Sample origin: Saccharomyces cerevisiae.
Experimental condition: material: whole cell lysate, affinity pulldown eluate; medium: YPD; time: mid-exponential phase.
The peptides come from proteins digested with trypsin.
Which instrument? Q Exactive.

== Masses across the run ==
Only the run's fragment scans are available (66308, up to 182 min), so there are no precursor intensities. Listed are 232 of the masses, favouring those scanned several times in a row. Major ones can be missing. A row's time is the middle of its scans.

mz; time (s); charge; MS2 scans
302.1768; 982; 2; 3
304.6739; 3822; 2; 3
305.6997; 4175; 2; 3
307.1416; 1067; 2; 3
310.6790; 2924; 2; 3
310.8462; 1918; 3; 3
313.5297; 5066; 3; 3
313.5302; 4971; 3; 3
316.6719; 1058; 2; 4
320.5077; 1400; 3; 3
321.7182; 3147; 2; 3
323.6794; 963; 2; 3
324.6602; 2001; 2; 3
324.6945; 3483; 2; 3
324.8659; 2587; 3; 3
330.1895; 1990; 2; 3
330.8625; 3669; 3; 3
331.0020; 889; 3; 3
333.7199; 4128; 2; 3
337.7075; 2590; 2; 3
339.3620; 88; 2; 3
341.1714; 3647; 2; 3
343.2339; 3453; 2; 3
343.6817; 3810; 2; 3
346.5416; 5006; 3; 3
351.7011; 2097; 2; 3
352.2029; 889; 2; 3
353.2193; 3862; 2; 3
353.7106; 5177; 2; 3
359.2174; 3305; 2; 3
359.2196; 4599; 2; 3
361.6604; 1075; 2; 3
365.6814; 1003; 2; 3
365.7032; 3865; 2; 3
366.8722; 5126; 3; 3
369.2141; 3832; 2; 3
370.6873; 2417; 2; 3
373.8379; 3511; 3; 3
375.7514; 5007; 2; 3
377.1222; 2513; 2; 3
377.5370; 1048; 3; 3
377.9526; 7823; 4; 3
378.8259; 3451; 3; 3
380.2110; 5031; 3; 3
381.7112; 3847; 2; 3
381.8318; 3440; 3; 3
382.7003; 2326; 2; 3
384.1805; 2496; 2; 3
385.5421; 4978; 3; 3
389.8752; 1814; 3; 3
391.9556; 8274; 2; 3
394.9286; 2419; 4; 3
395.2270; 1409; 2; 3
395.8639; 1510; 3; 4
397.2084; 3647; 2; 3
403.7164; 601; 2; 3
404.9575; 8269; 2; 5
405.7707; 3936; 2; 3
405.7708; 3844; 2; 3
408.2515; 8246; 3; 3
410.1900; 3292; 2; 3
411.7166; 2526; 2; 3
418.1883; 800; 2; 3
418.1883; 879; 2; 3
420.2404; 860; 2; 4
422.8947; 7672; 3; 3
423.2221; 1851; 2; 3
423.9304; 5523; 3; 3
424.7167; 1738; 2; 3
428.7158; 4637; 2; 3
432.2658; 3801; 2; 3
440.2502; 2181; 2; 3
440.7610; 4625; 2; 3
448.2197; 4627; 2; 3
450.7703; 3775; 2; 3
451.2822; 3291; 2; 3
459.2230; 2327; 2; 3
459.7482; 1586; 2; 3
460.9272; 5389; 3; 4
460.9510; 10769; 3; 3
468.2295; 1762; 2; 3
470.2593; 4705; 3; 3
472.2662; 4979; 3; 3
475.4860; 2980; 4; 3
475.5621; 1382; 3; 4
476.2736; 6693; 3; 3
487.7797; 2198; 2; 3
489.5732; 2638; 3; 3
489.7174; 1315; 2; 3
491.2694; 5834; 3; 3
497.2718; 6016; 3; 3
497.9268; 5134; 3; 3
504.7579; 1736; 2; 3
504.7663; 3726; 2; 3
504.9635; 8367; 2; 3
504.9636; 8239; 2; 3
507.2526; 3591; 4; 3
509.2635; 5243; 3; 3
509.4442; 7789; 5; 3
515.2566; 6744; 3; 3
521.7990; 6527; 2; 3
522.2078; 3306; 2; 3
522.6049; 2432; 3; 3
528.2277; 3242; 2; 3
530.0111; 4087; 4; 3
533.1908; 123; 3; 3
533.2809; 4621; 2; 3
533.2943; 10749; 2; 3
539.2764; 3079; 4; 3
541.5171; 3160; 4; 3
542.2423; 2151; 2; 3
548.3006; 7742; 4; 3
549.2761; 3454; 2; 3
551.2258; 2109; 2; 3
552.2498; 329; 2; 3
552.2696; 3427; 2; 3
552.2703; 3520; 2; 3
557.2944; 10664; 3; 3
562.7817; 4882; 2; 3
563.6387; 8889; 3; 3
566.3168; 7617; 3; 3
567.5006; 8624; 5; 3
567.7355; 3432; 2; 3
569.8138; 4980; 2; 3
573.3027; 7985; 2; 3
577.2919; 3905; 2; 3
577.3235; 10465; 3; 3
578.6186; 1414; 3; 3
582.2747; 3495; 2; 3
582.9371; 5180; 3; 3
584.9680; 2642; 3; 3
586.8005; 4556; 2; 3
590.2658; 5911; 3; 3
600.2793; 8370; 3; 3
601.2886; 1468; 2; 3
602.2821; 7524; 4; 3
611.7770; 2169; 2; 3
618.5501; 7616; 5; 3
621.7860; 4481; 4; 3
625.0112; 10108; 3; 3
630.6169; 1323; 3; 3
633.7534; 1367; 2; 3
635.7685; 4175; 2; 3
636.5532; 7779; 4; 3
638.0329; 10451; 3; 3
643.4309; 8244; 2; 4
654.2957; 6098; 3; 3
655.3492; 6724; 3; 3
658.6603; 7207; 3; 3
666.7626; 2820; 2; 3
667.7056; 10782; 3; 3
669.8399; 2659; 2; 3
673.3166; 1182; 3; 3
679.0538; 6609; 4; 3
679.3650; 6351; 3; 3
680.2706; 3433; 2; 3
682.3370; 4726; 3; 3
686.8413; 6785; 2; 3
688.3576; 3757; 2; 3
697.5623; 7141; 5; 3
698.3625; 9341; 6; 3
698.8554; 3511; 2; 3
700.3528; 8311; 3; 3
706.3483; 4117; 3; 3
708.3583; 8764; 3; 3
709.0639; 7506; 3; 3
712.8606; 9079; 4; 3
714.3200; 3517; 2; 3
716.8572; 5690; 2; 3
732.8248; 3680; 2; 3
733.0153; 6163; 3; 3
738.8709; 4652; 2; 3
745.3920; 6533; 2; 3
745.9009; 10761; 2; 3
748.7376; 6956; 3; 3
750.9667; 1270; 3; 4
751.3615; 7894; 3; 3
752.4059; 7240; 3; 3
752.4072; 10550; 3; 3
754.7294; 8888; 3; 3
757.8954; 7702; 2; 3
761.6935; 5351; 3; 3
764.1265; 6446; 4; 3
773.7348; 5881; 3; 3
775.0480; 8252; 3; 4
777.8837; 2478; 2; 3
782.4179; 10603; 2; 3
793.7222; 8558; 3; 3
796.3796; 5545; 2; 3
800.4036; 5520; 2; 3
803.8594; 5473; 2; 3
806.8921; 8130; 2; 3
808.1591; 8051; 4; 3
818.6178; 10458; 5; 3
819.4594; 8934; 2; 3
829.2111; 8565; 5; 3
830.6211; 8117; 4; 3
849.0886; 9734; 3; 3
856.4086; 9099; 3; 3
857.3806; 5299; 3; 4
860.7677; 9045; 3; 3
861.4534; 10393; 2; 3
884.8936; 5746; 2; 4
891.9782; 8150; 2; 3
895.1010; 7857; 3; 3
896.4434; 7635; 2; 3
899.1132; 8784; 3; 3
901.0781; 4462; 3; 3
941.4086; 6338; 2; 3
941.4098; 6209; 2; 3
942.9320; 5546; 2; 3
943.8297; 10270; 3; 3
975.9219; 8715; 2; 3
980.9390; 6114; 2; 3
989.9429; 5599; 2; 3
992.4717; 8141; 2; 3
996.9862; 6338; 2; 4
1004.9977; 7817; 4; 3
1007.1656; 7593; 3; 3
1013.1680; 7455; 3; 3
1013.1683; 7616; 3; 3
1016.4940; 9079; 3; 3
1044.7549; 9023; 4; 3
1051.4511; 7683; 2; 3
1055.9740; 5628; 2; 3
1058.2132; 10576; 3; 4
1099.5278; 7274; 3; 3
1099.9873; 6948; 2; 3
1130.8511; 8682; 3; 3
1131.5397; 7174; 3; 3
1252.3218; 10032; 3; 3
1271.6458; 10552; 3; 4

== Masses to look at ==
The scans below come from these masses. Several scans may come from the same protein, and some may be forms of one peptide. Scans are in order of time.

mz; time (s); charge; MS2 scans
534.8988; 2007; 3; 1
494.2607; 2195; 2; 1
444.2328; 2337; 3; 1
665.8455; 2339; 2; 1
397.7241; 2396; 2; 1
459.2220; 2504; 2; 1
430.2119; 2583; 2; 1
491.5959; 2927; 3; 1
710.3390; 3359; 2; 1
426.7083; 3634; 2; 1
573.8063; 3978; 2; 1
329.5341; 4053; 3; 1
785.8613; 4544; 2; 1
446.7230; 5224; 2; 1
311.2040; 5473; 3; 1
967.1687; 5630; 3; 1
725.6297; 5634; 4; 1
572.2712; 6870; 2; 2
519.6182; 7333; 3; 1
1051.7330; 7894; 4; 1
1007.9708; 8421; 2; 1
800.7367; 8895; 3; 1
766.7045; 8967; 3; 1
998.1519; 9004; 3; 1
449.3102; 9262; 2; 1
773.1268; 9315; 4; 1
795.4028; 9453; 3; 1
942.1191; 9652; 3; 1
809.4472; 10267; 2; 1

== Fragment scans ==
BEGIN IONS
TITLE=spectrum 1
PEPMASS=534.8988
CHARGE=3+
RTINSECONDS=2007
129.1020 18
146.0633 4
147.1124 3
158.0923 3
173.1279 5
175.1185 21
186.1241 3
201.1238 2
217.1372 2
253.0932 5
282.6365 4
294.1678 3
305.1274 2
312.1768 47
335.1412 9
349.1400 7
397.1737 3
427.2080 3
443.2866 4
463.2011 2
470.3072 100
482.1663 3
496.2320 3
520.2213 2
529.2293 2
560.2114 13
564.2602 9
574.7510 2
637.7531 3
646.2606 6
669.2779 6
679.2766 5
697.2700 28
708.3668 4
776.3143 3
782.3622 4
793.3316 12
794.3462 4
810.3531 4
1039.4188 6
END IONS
Possible identities:
  (+42.01)-MDRDHINDHDHR (prob. 99%)
Matched peaks: y2+ (312.1768) | b5+ (697.2700) | y1+ (175.1185) | b4+ (560.2114) | y6+ (793.3316) | y4+ (564.2602) | b5++ (349.1400) | b10++ (646.2606) | b8+ (1039.4188) | a5+ (669.2779) | int DH (253.0932) | a6+ (782.3622) | b6+ (810.3531) | y4++ (282.6365) | a1+ (146.0633) | y3+ (427.2080) | y6-NH3+ (776.3143) | y2-H2O+ (294.1678) | y6++ (397.1737) | b10-NH3++ (637.7531) | y1-NH3+ (158.0923) | b8++ (520.2213) | precursor-NH3+++ (529.2293)

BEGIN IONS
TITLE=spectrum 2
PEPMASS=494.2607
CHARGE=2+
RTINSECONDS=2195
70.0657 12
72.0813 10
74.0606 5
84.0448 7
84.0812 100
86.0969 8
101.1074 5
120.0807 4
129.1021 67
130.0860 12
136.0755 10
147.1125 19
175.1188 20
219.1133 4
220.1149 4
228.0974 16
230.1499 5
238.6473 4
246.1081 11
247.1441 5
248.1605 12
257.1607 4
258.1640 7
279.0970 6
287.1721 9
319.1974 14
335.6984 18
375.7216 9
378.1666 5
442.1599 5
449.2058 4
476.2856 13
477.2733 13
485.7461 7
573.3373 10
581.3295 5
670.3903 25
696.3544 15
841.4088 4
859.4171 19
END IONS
Possible identities:
  KYDYVATK (prob. 99%)
Matched peaks: Imm-K-NH3 (84.0812) | y1-H2O+ (129.1021) | y7+ (859.4171) | y1+ (147.1125) | y6+ (696.3544) | y3+ (319.1974) | y1-NH3+ (130.0860) | y2+ (248.1605) | Imm-V (72.0813) | Imm-Y (136.0755) | precursor-NH3++ (485.7461) | y5+ (581.3295) | int YDY (442.1599) | a1+ (101.1074) | y2-H2O+ (230.1499) | Imm-T (74.0606) | int DYV (378.1666) | b7+ (841.4088) | int DYVA (449.2058)

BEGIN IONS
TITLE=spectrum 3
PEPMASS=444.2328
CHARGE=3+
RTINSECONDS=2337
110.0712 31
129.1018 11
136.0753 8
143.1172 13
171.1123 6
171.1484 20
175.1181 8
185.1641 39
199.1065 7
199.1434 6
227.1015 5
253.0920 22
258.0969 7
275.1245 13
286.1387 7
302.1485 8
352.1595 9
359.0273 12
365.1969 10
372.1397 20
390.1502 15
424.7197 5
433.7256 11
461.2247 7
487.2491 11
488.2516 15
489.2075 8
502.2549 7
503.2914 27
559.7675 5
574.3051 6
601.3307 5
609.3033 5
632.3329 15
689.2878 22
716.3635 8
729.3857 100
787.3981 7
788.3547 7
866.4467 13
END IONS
Possible identities:
  LVDHHPEGLSAR (prob. 99%)
Matched peaks: y7+ (729.3857) | a2+ (185.1641) | Imm-H (110.0712) | y5+ (503.2914) | int DH (253.0920) | y6+ (632.3329) | int DHH (390.1502) | int GL-CO (143.1172) | int HH (275.1245) | y8+ (866.4467) | y8++ (433.7256) | y7++ (365.1969) | int VDH (352.1595) | y1+ (175.1181) | y9++ (502.2549) | int PE-CO (199.1065) | int GL (171.1123) | y11++ (609.3033) | y10++ (559.7675) | int PE (227.1015) | y8-H2O++ (424.7197)

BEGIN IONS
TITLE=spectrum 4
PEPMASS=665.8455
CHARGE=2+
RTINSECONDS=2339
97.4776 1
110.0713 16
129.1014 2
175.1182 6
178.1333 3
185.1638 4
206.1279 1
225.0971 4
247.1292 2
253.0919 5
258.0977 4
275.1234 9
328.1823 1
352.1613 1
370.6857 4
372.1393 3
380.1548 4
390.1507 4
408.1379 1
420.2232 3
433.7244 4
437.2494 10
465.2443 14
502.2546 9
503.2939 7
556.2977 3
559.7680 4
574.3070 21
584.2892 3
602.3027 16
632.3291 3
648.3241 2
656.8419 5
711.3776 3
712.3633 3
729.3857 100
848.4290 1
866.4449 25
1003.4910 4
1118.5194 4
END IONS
The same neutral mass as scan 3, at another charge and at about the same time. Shared peaks include scan 3's y1+, y5+, y6+, y7+, y8+, y8++, y9++ and y10++.
Possible identities:
  LVDHHPEGLSAR (prob. 99%)
Matched peaks: y7+ (729.3857) | y8+ (866.4449) | a5+ (574.3070) | Imm-H (110.0713) | b5+ (602.3027) | b4+ (465.2443) | a4+ (437.2494) | int HH (275.1234) | y9++ (502.2546) | y5+ (503.2939) | y1+ (175.1182) | int DH (253.0919) | precursor-H2O++ (656.8419) | a2+ (185.1638) | y10++ (559.7680) | int DH-CO (225.0971) | y10+ (1118.5194) | y8++ (433.7244) | y9+ (1003.4910) | int DHH (390.1507) | y6+ (632.3291) | y7-NH3+ (712.3633) | b5-H2O+ (584.2892) | y7-H2O+ (711.3776) | int HH-CO (247.1292) | y8-H2O+ (848.4290) | b3+ (328.1823) | int VDH (352.1613)

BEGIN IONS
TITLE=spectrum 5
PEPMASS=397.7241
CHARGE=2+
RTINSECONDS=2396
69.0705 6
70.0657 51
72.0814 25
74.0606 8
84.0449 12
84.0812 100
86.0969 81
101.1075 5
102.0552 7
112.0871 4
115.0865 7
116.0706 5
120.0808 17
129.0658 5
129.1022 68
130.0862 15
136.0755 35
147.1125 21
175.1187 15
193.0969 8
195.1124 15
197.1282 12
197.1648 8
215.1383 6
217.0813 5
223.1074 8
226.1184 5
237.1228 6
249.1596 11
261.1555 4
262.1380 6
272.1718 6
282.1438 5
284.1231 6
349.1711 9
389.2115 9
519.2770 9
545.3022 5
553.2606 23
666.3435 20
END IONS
Possible identities:
  KLGFSDK (prob. 99%)
Matched peaks: Imm-K-NH3 (84.0812) | Imm-L/I (86.0969) | y1-H2O+ (129.1022) | y5+ (553.2606) | y1+ (147.1125) | y6+ (666.3435) | Imm-F (120.0808) | y1-NH3+ (130.0862) | precursor-NH3++ (389.2115) | y3+ (349.1711) | y2+ (262.1380) | a1+ (101.1075)

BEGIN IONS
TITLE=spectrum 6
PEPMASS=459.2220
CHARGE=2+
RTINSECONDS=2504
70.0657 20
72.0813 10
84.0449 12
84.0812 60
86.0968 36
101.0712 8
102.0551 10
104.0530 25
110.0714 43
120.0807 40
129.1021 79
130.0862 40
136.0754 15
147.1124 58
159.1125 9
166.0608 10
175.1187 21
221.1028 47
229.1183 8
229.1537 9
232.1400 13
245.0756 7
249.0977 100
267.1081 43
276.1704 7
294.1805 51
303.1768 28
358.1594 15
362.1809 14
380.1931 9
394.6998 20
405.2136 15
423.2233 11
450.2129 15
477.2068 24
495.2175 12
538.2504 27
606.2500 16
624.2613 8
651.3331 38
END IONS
Possible identities:
  EHIDEFK (prob. 99%)
Matched peaks: b2-H2O+ (249.0977) | y1-H2O+ (129.1021) | Imm-K-NH3 (84.0812) | y1+ (147.1124) | y2+ (294.1805) | Imm-H (110.0714) | b2+ (267.1081) | y1-NH3+ (130.0862) | Imm-F (120.0807) | y5+ (651.3331) | Imm-L/I (86.0968) | y4+ (538.2504) | b4-H2O+ (477.2068) | y6++ (394.6998) | b5-H2O+ (606.2500) | int IDE (358.1594) | y3-H2O+ (405.2136) | precursor-H2O++ (450.2129) | b3-H2O+ (362.1809) | Imm-E-H2O (84.0449) | b4+ (495.2175) | y3+ (423.2233) | a1+ (102.0551) | b3+ (380.1931) | int ID (229.1183) | b5+ (624.2613) | int DE (245.0756) | y2-H2O+ (276.1704)

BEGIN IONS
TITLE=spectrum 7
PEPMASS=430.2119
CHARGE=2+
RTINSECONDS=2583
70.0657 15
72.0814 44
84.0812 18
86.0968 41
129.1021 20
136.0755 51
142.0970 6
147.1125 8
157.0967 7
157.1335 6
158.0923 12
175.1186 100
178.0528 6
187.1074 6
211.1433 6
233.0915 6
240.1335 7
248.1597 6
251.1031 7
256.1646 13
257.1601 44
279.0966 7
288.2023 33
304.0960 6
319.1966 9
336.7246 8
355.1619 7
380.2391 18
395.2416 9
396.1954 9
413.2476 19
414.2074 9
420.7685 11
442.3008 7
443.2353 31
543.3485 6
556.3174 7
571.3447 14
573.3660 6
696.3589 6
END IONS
Compared with scan 2, this peptide measures about 128.10 Da lighter. The peaks in common include scan 2's y1+, y2+, y3+ and y6+.
Possible identities:
  YDYVATK (prob. 99%)
Matched peaks: Imm-Y (136.0755) | Imm-V (72.0814) | y1-H2O+ (129.1021) | Imm-K-NH3 (84.0812) | y3+ (319.1966) | y1+ (147.1125) | b2+ (279.0966) | a2+ (251.1031) | y2+ (248.1597) | y6+ (696.3589)

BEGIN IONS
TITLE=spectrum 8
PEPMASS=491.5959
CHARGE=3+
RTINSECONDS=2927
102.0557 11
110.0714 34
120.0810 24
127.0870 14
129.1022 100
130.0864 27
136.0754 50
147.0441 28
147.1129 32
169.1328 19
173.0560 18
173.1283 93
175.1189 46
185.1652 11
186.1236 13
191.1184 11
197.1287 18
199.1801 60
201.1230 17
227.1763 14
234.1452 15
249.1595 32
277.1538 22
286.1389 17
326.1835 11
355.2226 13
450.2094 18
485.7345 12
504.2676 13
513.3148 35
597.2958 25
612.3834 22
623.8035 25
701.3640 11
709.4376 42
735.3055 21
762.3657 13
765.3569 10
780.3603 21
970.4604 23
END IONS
Possible identities:
  IIYLAHEDNKEK (prob. 90%)
Matched peaks: y1-H2O+ (129.1022) | a2+ (199.1801) | Imm-Y (136.0754) | Imm-H (110.0714) | y1+ (147.1129) | y1-NH3+ (130.0864) | y10++ (623.8035) | y8+ (970.4604) | y7++ (450.2094) | b2+ (227.1763) | y6+ (762.3657) | y8++ (485.7345) | Imm-E (102.0557)

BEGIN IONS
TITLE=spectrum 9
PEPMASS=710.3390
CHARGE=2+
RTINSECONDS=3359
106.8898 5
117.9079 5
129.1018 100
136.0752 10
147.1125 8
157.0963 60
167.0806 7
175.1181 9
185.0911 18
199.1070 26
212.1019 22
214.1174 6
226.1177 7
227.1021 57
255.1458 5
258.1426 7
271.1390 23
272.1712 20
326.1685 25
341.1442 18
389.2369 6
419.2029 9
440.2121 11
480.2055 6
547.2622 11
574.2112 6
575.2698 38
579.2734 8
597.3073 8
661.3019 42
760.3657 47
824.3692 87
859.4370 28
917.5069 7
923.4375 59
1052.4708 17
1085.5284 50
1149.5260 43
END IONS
Possible identities:
  GVNPEVYNQM(+15.99)PR (prob. 99%)
Matched peaks: a2+ (129.1018) | y6+ (824.3692) | b2+ (157.0963) | y7+ (923.4375) | int PE (227.1021) | y9-CH4SO+ (1085.5284) | y6-CH4SO+ (760.3657) | y9+ (1149.5260) | y5+ (661.3019) | y9++ (575.2698) | y7-CH4SO+ (859.4370) | int PE-CO (199.1070) | int PEV (326.1685) | b3+ (271.1390) | int NP (212.1019) | y2+ (272.1712) | int NPE (341.1442) | y8+ (1052.4708) | int VNPE (440.2121) | y4+ (547.2622) | Imm-Y (136.0752) | y3+ (419.2029) | y1+ (175.1181) | y5-CH4SO+ (597.3073) | b6-NH3+ (579.2734) | b5-NH3+ (480.2055) | int VN (214.1174) | y2-NH3+ (255.1458)

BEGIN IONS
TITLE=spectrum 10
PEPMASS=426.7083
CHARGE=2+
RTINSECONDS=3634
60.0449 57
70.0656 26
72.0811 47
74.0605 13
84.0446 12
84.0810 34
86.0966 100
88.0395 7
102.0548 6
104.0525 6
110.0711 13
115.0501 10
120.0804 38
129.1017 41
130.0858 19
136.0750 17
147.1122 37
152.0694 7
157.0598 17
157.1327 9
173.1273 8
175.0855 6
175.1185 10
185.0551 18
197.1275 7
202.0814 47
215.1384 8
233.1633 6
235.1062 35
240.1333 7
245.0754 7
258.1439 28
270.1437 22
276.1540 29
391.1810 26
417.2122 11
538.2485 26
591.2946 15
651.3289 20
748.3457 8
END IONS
Possible identities:
  SNLFDEK (prob. 99%)
Matched peaks: Imm-L/I (86.0966) | a1+ (60.0449) | b2+ (202.0814) | y1-H2O+ (129.1017) | Imm-F (120.0804) | y1+ (147.1122) | Imm-K-NH3 (84.0810) | y2+ (276.1540) | y2-H2O+ (258.1439) | y4+ (538.2485) | y3+ (391.1810) | y5+ (651.3289) | y1-NH3+ (130.0858) | b2-NH3+ (185.0551) | Imm-E-H2O (84.0446) | y6-NH3+ (748.3457) | Imm-D (88.0395) | int DE (245.0754) | Imm-E (102.0548)

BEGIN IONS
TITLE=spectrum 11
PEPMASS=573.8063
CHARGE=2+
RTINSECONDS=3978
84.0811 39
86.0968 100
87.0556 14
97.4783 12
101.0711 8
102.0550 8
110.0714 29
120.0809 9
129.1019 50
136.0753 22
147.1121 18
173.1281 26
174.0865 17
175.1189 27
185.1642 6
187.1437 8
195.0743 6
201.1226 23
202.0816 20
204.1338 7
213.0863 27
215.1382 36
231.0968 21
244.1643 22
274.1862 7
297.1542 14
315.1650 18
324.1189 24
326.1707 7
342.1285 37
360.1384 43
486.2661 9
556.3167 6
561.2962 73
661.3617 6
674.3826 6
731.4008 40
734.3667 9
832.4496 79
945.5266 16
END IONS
Possible identities:
  NSLTGLPSTTR (prob. 90%)
Matched peaks: Imm-L/I (86.0968) | y8+ (832.4496) | y5+ (561.2962) | y7+ (731.4008) | int LT (215.1382) | y1+ (175.1189) | int SL-CO (173.1281) | int SL (201.1226) | b2+ (202.0816) | b3+ (315.1650) | a2+ (174.0865) | y9+ (945.5266) | a1+ (87.0556) | b3-H2O+ (297.1542) | int LT-CO (187.1437) | y6+ (674.3826)

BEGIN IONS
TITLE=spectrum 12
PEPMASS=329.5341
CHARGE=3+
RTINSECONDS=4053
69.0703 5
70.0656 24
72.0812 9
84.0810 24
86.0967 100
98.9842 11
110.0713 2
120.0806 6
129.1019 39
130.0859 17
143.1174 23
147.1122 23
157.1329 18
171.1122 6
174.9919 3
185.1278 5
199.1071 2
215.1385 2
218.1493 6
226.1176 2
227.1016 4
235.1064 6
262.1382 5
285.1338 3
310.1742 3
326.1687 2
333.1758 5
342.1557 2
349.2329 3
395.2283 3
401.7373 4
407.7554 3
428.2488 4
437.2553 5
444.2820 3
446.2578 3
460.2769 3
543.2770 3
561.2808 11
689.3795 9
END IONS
Possible identities:
  IALKDIADK (prob. 99%)
Matched peaks: Imm-L/I (86.0967) | y1-H2O+ (129.1019) | Imm-K-NH3 (84.0810) | y1+ (147.1122) | a2+ (157.1329) | y1-NH3+ (130.0859) | y5+ (561.2808) | y6+ (689.3795) | y2+ (262.1382) | y8++ (437.2553) | b2+ (185.1278) | y3+ (333.1758) | y4-H2O+ (428.2488) | y7++ (401.7373) | y4+ (446.2578) | y5-H2O+ (543.2770)

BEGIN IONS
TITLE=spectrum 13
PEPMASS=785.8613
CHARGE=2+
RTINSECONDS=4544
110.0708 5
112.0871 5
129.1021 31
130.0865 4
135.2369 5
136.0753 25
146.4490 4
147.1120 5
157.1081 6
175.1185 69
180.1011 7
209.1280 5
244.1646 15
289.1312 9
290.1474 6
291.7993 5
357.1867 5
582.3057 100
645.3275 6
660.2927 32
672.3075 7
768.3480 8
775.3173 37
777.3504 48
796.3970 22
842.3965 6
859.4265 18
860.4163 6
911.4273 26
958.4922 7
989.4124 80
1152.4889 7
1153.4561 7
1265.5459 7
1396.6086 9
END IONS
Possible identities:
  RAESTDDVDYIMR (prob. 99%)
Matched peaks: y4+ (582.3057) | b9+ (989.4124) | y1+ (175.1185) | precursor-NH3++ (777.3504) | b7+ (775.3173) | b6+ (660.2927) | y7+ (911.4273) | Imm-Y (136.0753) | y6+ (796.3970) | y2-NH3+ (289.1312) | b12+ (1396.6086) | b10+ (1152.4889) | y1-H2O+ (157.1081) | b3+ (357.1867) | Imm-R-NH3 (112.0871)

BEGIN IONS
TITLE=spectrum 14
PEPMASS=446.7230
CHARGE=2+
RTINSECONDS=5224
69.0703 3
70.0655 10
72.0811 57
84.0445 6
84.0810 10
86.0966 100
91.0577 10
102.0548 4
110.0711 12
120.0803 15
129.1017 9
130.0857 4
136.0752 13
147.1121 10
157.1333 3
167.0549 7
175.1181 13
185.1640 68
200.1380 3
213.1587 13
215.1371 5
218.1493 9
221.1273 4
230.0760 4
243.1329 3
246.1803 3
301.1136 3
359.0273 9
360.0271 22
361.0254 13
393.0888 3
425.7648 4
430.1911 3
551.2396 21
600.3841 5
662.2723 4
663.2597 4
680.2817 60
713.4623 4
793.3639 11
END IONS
Possible identities:
  VIEC(+45.99)NIR (prob. 98%)
Matched peaks: Imm-L/I (86.0966) | a2+ (185.1640) | y5+ (680.2817) | Imm-V (72.0811) | y4+ (551.2396) | y1+ (175.1181) | b2+ (213.1587) | y6+ (793.3639) | Imm-E-H2O (84.0445) | int IE-CO (215.1371) | y5-H2O+ (662.2723) | Imm-E (102.0548) | y5-NH3+ (663.2597) | int EC(+45.99)N (393.0888) | int IE (243.1329)

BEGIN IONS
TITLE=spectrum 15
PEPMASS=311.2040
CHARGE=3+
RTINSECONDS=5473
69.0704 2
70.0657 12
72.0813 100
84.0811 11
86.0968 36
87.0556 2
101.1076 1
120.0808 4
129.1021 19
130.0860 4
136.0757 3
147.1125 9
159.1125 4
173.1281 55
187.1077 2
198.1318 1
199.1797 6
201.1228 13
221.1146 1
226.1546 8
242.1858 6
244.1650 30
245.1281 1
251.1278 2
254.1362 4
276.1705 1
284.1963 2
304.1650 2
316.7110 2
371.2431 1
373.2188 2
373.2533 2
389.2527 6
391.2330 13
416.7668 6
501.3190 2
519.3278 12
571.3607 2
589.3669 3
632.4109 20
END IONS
Possible identities:
  VSLIKFPK (prob. 99%)
Matched peaks: Imm-V (72.0813) | int SL-CO (173.1281) | Imm-L/I (86.0968) | y2+ (244.1650) | y5+ (632.4109) | y1-H2O+ (129.1021) | y3+ (391.2330) | int SL (201.1228) | Imm-P (70.0657) | y4+ (519.3278) | Imm-K-NH3 (84.0811) | y1+ (147.1125) | y2-H2O+ (226.1546) | y7++ (416.7668) | int IKF (389.2527) | int IK (242.1858) | y1-NH3+ (130.0860) | Imm-F (120.0808) | a2+ (159.1125) | y5++ (316.7110) | y6++ (373.2533) | b2+ (187.1077) | y4-H2O+ (501.3190) | Imm-K (101.1076) | int FP (245.1281) | int KF (276.1705)

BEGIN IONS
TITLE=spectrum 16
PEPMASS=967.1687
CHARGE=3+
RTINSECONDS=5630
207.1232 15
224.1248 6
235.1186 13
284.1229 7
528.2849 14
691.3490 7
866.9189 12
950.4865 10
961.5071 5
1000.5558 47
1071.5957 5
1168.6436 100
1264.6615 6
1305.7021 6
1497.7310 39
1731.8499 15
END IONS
Possible identities:
  ETAAGPANIRPYAGQPHPAPLVYPQQR (prob. 90%)
Matched peaks: y10+ (1168.6436) | y8+ (1000.5558) | b15+ (1497.7310) | b17+ (1731.8499) | int PH-CO (207.1232) | y4+ (528.2849) | int PH (235.1186) | y5+ (691.3490) | b3-H2O+ (284.1229) | y11+ (1305.7021) | y9+ (1071.5957)

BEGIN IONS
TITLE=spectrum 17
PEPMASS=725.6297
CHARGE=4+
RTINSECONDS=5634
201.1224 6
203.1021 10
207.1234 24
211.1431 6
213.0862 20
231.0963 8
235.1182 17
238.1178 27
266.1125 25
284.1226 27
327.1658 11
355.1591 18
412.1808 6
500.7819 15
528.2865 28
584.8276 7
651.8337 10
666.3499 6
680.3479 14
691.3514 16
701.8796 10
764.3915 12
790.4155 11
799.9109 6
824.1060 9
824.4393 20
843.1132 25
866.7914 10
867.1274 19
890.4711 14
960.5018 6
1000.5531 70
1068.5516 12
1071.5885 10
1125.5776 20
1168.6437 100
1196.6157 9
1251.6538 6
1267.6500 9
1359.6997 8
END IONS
The same neutral mass as scan 16, at another charge and at about the same time. Recurring here: that scan's y4+, y5+, y8+, y9+ and y10+.
Possible identities:
  ETAAGPANIRPYAGQPHPAPLVYPQQR (prob. 90%)
Matched peaks: y10+ (1168.6437) | y8+ (1000.5531) | y4+ (528.2865) | b3-H2O+ (284.1226) | y23+++ (843.1132) | int PH-CO (207.1234) | b2-H2O+ (213.0862) | y22+++ 13C (824.4393) | y24+++ 13C (867.1274) | b4-H2O+ (355.1591) | int PH (235.1182) | y5+ (691.3514) | y8++ (500.7819) | y25+++ (890.4711) | y6+ (790.4155) | y12++ (701.8796) | y24+++ (866.7914) | a2+ (203.1021) | y9+ (1071.5885) | y22+++ (824.1060) | b2+ (231.0963) | y10++ (584.8276) | b5-H2O+ (412.1808) | int PL (211.1431)

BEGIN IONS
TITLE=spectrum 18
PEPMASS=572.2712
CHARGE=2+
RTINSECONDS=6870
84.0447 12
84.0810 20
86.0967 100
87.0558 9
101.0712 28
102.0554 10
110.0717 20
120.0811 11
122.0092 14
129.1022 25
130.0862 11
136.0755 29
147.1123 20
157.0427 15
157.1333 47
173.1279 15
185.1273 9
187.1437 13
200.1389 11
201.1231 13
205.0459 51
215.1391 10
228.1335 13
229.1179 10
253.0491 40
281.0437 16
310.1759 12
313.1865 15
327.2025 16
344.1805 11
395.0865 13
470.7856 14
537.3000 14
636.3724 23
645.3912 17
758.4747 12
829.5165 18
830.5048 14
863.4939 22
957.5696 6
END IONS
Possible identities:
  C(+45.99)MNIVNIYK (prob. 99%)
Matched peaks: Imm-L/I (86.0967) | a2+ (253.0491) | Imm-Y (136.0755) | y1-H2O+ (129.1022) | y5+ (636.3724) | y7+ (863.4939) | y1+ (147.1123) | Imm-K-NH3 (84.0810) | b2+ (281.0437) | int NIV (327.2025) | y4+ (537.3000) | a1+ (122.0092) | int NI (228.1335) | b3+ (395.0865) | y2+ (310.1759) | y1-NH3+ (130.0862) | int NI-CO (200.1389) | Imm-N (87.0558)
Likely also present: AIQALSQLGIK (2+, m/z 571.35): b2+ (185.1273) | b3+ (313.1865) | y6+ (645.3912) | y7+ (758.4747) | y8+ (829.5165) | y9+ (957.5696)

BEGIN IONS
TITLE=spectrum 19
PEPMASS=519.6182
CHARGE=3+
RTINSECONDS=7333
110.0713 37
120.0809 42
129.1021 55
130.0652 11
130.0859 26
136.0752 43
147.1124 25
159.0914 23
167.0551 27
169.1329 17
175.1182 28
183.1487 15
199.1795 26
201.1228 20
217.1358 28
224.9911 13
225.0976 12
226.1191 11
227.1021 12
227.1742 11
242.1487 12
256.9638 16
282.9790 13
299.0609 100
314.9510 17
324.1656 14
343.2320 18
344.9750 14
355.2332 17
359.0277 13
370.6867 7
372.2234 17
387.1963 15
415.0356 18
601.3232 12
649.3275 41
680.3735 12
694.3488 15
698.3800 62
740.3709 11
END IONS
Possible identities:
  SHVPDLPLPTLPDR (prob. 99%)
Matched peaks: y6+ (698.3800) | b6+ (649.3275) | Imm-H (110.0713) | y1+ (175.1182) | y3+ (387.1963) | b3+ (324.1656) | y5+ (601.3232) | b2+ (225.0976) | y6-H2O+ (680.3735)

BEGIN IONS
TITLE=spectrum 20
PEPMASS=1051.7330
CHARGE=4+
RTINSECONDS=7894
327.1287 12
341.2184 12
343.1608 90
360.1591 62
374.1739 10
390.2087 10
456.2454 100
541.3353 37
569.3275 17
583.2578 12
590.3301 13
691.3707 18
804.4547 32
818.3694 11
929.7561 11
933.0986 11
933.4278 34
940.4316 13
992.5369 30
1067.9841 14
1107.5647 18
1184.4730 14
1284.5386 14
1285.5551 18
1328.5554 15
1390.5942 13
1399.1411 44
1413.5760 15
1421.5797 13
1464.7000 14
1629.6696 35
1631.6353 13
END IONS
Possible identities:
  LLNDIMETSFNEPNDSHINSMSSYNDKDSTLTSISQR (prob. 90%)
Matched peaks: b4+ (456.2454) | int LND (343.1608) | int DIM (360.1591) | y25++ (1399.1411) | a5+ (541.3353) | y25+++ 13C (933.4278) | y7+ (804.4547) | y9+ (992.5369) | y10+ (1107.5647) | y6+ (691.3707) | b5+ (569.3275) | y5+ (590.3301) | b3+ (341.2184) | int PND (327.1287) | y25+++ (933.0986) | int IME (374.1739) | y3+ (390.2087)

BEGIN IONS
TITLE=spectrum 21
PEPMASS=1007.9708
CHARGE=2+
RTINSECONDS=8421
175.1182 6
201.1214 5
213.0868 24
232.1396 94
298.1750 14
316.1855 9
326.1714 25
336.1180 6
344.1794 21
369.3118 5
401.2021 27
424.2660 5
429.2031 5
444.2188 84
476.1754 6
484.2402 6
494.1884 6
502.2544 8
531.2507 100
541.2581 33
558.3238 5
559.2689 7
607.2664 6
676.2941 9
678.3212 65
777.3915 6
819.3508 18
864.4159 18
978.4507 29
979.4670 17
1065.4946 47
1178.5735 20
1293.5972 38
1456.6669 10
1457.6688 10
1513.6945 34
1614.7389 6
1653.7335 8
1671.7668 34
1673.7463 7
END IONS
Possible identities:
  (+42.01)-TSIGTGYDLSNSVFSPDGR (prob. 99%)
Matched peaks: y5+ (531.2507) | y2+ (232.1396) | y4+ (444.2188) | y6+ (678.3212) | y10+ (1065.4946) | y12+ (1293.5972) | y16+ (1671.7668) | y14+ (1513.6945) | b6-H2O+ (541.2581) | y9+ (978.4507) | b4+ (401.2021) | b3-H2O+ (326.1714) | b2-H2O+ (213.0868) | b3+ (344.1794) | y11+ (1178.5735) | y8+ (864.4159) | b8-H2O+ (819.3508) | y13+ 13C (1457.6688) | y13+ (1456.6669) | a3+ (316.1855) | b5+ (502.2544) | y16-H2O+ (1653.7335) | b6+ (559.2689) | y1+ (175.1182) | int GYD (336.1180) | y15+ (1614.7389) | y7+ (777.3915) | b5-H2O+ (484.2402) | int SI (201.1214)

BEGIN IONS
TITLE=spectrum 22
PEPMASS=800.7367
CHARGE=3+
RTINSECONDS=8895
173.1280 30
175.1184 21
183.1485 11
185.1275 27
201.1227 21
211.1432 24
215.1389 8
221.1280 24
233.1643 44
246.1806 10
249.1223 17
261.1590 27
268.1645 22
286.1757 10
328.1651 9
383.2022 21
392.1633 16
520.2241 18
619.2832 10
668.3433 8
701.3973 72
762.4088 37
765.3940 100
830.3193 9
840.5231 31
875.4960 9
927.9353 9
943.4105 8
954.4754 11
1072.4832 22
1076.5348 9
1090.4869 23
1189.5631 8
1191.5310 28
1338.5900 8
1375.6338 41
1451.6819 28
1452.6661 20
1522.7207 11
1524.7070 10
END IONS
Possible identities:
  AITFLNEGREEDFIPFM(+15.99)QVK (prob. 90%)
Matched peaks: y6+ (765.3940) | y6-CH4SO+ (701.3973) | b12+ (1375.6338) | b2+ (185.1275) | b3-H2O+ (268.1645) | y6++ (383.2022) | int PFM(+15.99)Q (520.2241) | int PFM(+15.99) (392.1633) | b13+ (1522.7207) | y2+ (246.1806) | b3+ (286.1757) | y15++ (927.9353) | y5+ (668.3433)

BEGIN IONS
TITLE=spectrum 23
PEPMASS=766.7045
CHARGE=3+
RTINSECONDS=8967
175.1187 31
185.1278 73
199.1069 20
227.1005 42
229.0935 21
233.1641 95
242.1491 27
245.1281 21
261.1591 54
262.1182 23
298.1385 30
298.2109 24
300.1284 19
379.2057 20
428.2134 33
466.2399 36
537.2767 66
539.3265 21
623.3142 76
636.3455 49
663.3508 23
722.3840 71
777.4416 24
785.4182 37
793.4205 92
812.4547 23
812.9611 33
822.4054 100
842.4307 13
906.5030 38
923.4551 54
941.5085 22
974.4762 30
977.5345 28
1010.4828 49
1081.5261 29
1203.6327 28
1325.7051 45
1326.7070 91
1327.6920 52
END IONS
Possible identities:
  LAGADPFLGVEM(+15.99)ASTGEVASFGR (prob. 99%)
Matched peaks: y8+ (822.4054) | b2+ (185.1278) | y5+ (537.2767) | y9+ (923.4551) | y10+ (1010.4828) | y6+ (636.3455) | b8+ (785.4182) | y4+ (466.2399) | b5+ (428.2134) | y1+ (175.1187) | y11+ (1081.5261) | b3+ (242.1491) | b10+ (941.5085) | y3+ (379.2057) | b9+ (842.4307)

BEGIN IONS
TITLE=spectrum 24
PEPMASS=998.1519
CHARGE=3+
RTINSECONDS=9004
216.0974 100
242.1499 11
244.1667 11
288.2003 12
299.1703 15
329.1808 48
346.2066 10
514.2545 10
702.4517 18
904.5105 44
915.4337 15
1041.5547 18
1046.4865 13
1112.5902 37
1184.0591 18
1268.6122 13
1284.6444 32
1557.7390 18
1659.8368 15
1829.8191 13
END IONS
Possible identities:
  SQLQGLFQNFGNTSGEGDAHSDSTLLLR (prob. 90%)
Matched peaks: b2+ (216.0974) | b3+ (329.1808) | y8+ (904.5105) | y10+ (1112.5902) | y12+ (1284.6444) | y9+ (1041.5547) | y15+ (1557.7390) | y6+ (702.4517) | int LQG (299.1703) | y18++ (915.4337) | y24++ (1268.6122) | y18+ (1829.8191) | y2+ (288.2003) | int QL (242.1499) | b5+ (514.2545)

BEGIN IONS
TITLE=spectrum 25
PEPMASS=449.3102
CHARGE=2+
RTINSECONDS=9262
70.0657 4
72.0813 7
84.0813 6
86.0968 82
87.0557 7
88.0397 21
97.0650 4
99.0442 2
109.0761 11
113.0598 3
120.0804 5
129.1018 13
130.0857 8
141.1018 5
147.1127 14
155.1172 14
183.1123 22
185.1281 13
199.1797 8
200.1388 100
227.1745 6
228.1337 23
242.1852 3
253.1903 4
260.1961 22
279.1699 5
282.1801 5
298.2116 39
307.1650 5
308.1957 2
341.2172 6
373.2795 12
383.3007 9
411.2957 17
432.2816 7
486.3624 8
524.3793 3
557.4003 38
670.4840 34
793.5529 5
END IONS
Possible identities:
  NLIALILK (prob. 99%)
Matched peaks: a2+ (200.1388) | Imm-L/I (86.0968) | int LIA (298.2116) | y5+ (557.4003) | y6+ (670.4840) | b2+ (228.1337) | y2+ (260.1961) | int LIAL (411.2957) | y1+ (147.1127) | int IA (185.1281) | y1-H2O+ (129.1018) | y3+ (373.2795) | int LI-CO (199.1797) | y4+ (486.3624) | y1-NH3+ (130.0857) | a1+ (87.0557) | int LI (227.1745) | b3+ (341.2172) | Imm-K-NH3 (84.0813) | y2-H2O+ (242.1852)

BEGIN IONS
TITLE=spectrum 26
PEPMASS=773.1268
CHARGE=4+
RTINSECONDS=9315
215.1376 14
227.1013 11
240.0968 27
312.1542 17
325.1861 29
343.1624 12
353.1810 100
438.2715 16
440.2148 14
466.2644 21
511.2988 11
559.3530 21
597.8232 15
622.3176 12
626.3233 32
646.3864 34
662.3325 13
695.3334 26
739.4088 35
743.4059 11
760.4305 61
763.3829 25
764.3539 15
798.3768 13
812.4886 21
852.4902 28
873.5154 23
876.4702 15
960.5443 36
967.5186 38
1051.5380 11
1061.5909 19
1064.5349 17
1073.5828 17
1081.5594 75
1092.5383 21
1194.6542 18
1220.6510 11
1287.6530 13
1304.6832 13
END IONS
Possible identities:
  HKFSSILDSIDVDQPEWSELTSVEEAK (prob. 60%)
Matched peaks: y12-H2O++ (695.3334) | y7+ (763.3829) | y10+ (1092.5383) | y8+ (876.4702) | y6+ (662.3325) | b11++ (622.3176)

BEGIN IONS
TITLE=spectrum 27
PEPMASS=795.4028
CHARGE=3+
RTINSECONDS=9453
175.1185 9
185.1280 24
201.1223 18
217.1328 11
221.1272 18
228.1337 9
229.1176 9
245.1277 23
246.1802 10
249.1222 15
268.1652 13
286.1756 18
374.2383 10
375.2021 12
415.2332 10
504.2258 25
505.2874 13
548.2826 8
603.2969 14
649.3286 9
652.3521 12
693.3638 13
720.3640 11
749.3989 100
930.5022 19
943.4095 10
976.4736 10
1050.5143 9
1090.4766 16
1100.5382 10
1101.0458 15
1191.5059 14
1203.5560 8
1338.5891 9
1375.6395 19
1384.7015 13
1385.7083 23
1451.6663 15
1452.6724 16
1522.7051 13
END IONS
Compared with scan 22, this peptide measures about 16.00 Da lighter. The peaks in common include that scan's b2+, b3+, b12+, b13+ and y2+. Moved by the same mass, divided by the ion's charge: scan 22's y5+ to 652.3521, y6+ to 749.3989, y6++ to 375.2021.
Possible identities:
  AITFLNEGREEDFIPFMQVK (prob. 99%)
Matched peaks: y6+ (749.3989) | int PFMQ (504.2258) | b2+ (185.1280) | int PF (245.1277) | b12+ (1375.6395) | b3+ (286.1756) | int TF-CO (221.1272) | int TF (249.1222) | y18++ 13C (1101.0458) | int PFMQV (603.2969) | b13+ (1522.7051) | b3-H2O+ (268.1652) | y6++ (375.2021) | y5+ (652.3521) | int PF-CO (217.1328) | b4-H2O+ (415.2332) | y2+ (246.1802) | y16++ (976.4736) | y3+ (374.2383) | y18++ (1100.5382) | int LN (228.1337)

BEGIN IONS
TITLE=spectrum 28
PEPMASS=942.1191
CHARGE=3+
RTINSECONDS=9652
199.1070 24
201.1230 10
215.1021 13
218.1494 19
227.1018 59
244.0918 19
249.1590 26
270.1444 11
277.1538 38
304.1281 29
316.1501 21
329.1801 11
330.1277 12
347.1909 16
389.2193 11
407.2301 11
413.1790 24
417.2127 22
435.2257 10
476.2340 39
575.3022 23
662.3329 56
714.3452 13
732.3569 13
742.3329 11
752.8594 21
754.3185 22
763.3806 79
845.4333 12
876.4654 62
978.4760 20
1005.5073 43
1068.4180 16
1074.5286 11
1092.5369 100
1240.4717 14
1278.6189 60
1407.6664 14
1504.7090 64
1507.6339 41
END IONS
Possible identities:
  FSSILDSIDVDQPEWSELTSVEEAK (prob. 99%)
Matched peaks: y10+ (1092.5369) | y7+ (763.3806) | y13+ (1504.7090) | y8+ (876.4654) | y11+ (1278.6189) | int PE (227.1018) | y6+ (662.3329) | y9+ (1005.5073) | y4+ (476.2340) | b3-H2O+ (304.1281) | int PE-CO (199.1070) | int PEW (413.1790) | y5+ (575.3022) | b4-H2O+ (417.2127) | int LDS (316.1501) | y13++ (752.8594) | b9+ (978.4760) | y2+ (218.1494) | int DQ (244.0918) | y3+ (347.1909) | y12+ (1407.6664) | b7-H2O+ (732.3569) | int DV (215.1021) | int DVD (330.1277) | b8-H2O+ (845.4333) | y3-H2O+ (329.1801) | y10-H2O+ (1074.5286) | a4+ (407.2301) | b4+ (435.2257) | y2-NH3+ (201.1230)

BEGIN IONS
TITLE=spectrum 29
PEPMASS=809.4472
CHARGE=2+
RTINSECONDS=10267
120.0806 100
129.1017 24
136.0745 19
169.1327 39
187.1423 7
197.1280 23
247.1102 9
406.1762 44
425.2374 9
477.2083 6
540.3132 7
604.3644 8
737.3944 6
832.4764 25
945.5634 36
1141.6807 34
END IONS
Possible identities:
  (-17.03)-QFFAPVIDITTLAAK (prob. 90%)
Matched peaks: Imm-F (120.0806) | b3+ (406.1762) | int PV-CO (169.1327) | y9+ (945.5634) | y11+ (1141.6807) | y8+ (832.4764) | y1-H2O+ (129.1017) | int PV (197.1280) | int PVID (425.2374) | y6+ (604.3644) | b4+ (477.2083)

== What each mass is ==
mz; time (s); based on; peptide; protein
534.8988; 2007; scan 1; (+42.01)-MDRDHINDHDHR; SNA3
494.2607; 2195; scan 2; KYDYVATK; CPA2
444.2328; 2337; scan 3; LVDHHPEGLSAR; PRE10
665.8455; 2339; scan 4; LVDHHPEGLSAR; PRE10
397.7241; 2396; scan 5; KLGFSDK; CPA2
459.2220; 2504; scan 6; EHIDEFK; UGP1
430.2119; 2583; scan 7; YDYVATK; CPA2
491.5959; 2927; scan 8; IIYLAHEDNKEK; PRE10
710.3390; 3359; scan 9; GVNPEVYNQM(+15.99)PR; TOS7
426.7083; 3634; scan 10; SNLFDEK; TRS23
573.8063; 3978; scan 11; NSLTGLPSTTR; COG3
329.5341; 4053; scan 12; IALKDIADK; CPA2
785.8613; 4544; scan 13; RAESTDDVDYIMR; CPA2
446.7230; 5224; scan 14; VIEC(+45.99)NIR; CPA2
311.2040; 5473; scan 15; VSLIKFPK; CPA2
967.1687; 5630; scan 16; ETAAGPANIRPYAGQPHPAPLVYPQQR; TOS7
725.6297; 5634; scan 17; ETAAGPANIRPYAGQPHPAPLVYPQQR; TOS7
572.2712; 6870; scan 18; C(+45.99)MNIVNIYK; CPA2
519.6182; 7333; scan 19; SHVPDLPLPTLPDR; BEM3
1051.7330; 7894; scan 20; LLNDIMETSFNEPNDSHINSMSSYNDKDSTLTSISQR; TOS7
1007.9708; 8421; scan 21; (+42.01)-TSIGTGYDLSNSVFSPDGR; PRE10
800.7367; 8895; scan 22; AITFLNEGREEDFIPFM(+15.99)QVK; SPB4
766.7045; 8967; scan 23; LAGADPFLGVEM(+15.99)ASTGEVASFGR; CPA2
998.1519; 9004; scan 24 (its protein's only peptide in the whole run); SQLQGLFQNFGNTSGEGDAHSDSTLLLR; YBR062C (rests on one peptide)
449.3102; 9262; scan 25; NLIALILK; CSE1
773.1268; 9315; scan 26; HKFSSILDSIDVDQPEWSELTSVEEAK (uncertain); CPA2, if the peptide is right
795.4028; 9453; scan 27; AITFLNEGREEDFIPFMQVK; SPB4
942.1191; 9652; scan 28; FSSILDSIDVDQPEWSELTSVEEAK; CPA2
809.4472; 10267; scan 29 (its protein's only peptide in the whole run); (-17.03)-QFFAPVIDITTLAAK; TDA5 (rests on one peptide)

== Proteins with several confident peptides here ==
- Scans 2, 5, 7, 12, 13, 14, 15, 18, 23 and 28: 10 peptides of Carbamoyl phosphate synthase arginine-specific large chain (CPA2, P03965). These scans cover residues 479-487, 508-514, 697-721, 826-834, 859-865, 906-913, 922-944, 1016-1023 and 1048-1060 of its 1118 residues. Scan 26 may belong here too.
- Scans 3, 4, 8 and 21: 3 peptides of Probable proteasome subunit alpha type-7 (PRE10, P21242). These scans cover residues 2-20, 179-190 and 199-210 of its 288 residues.
- Scans 9, 16, 17 and 20: 3 peptides of Uncharacterized membrane protein TOS7 (TOS7, Q08157). These scans cover residues 376-451 of its 551 residues.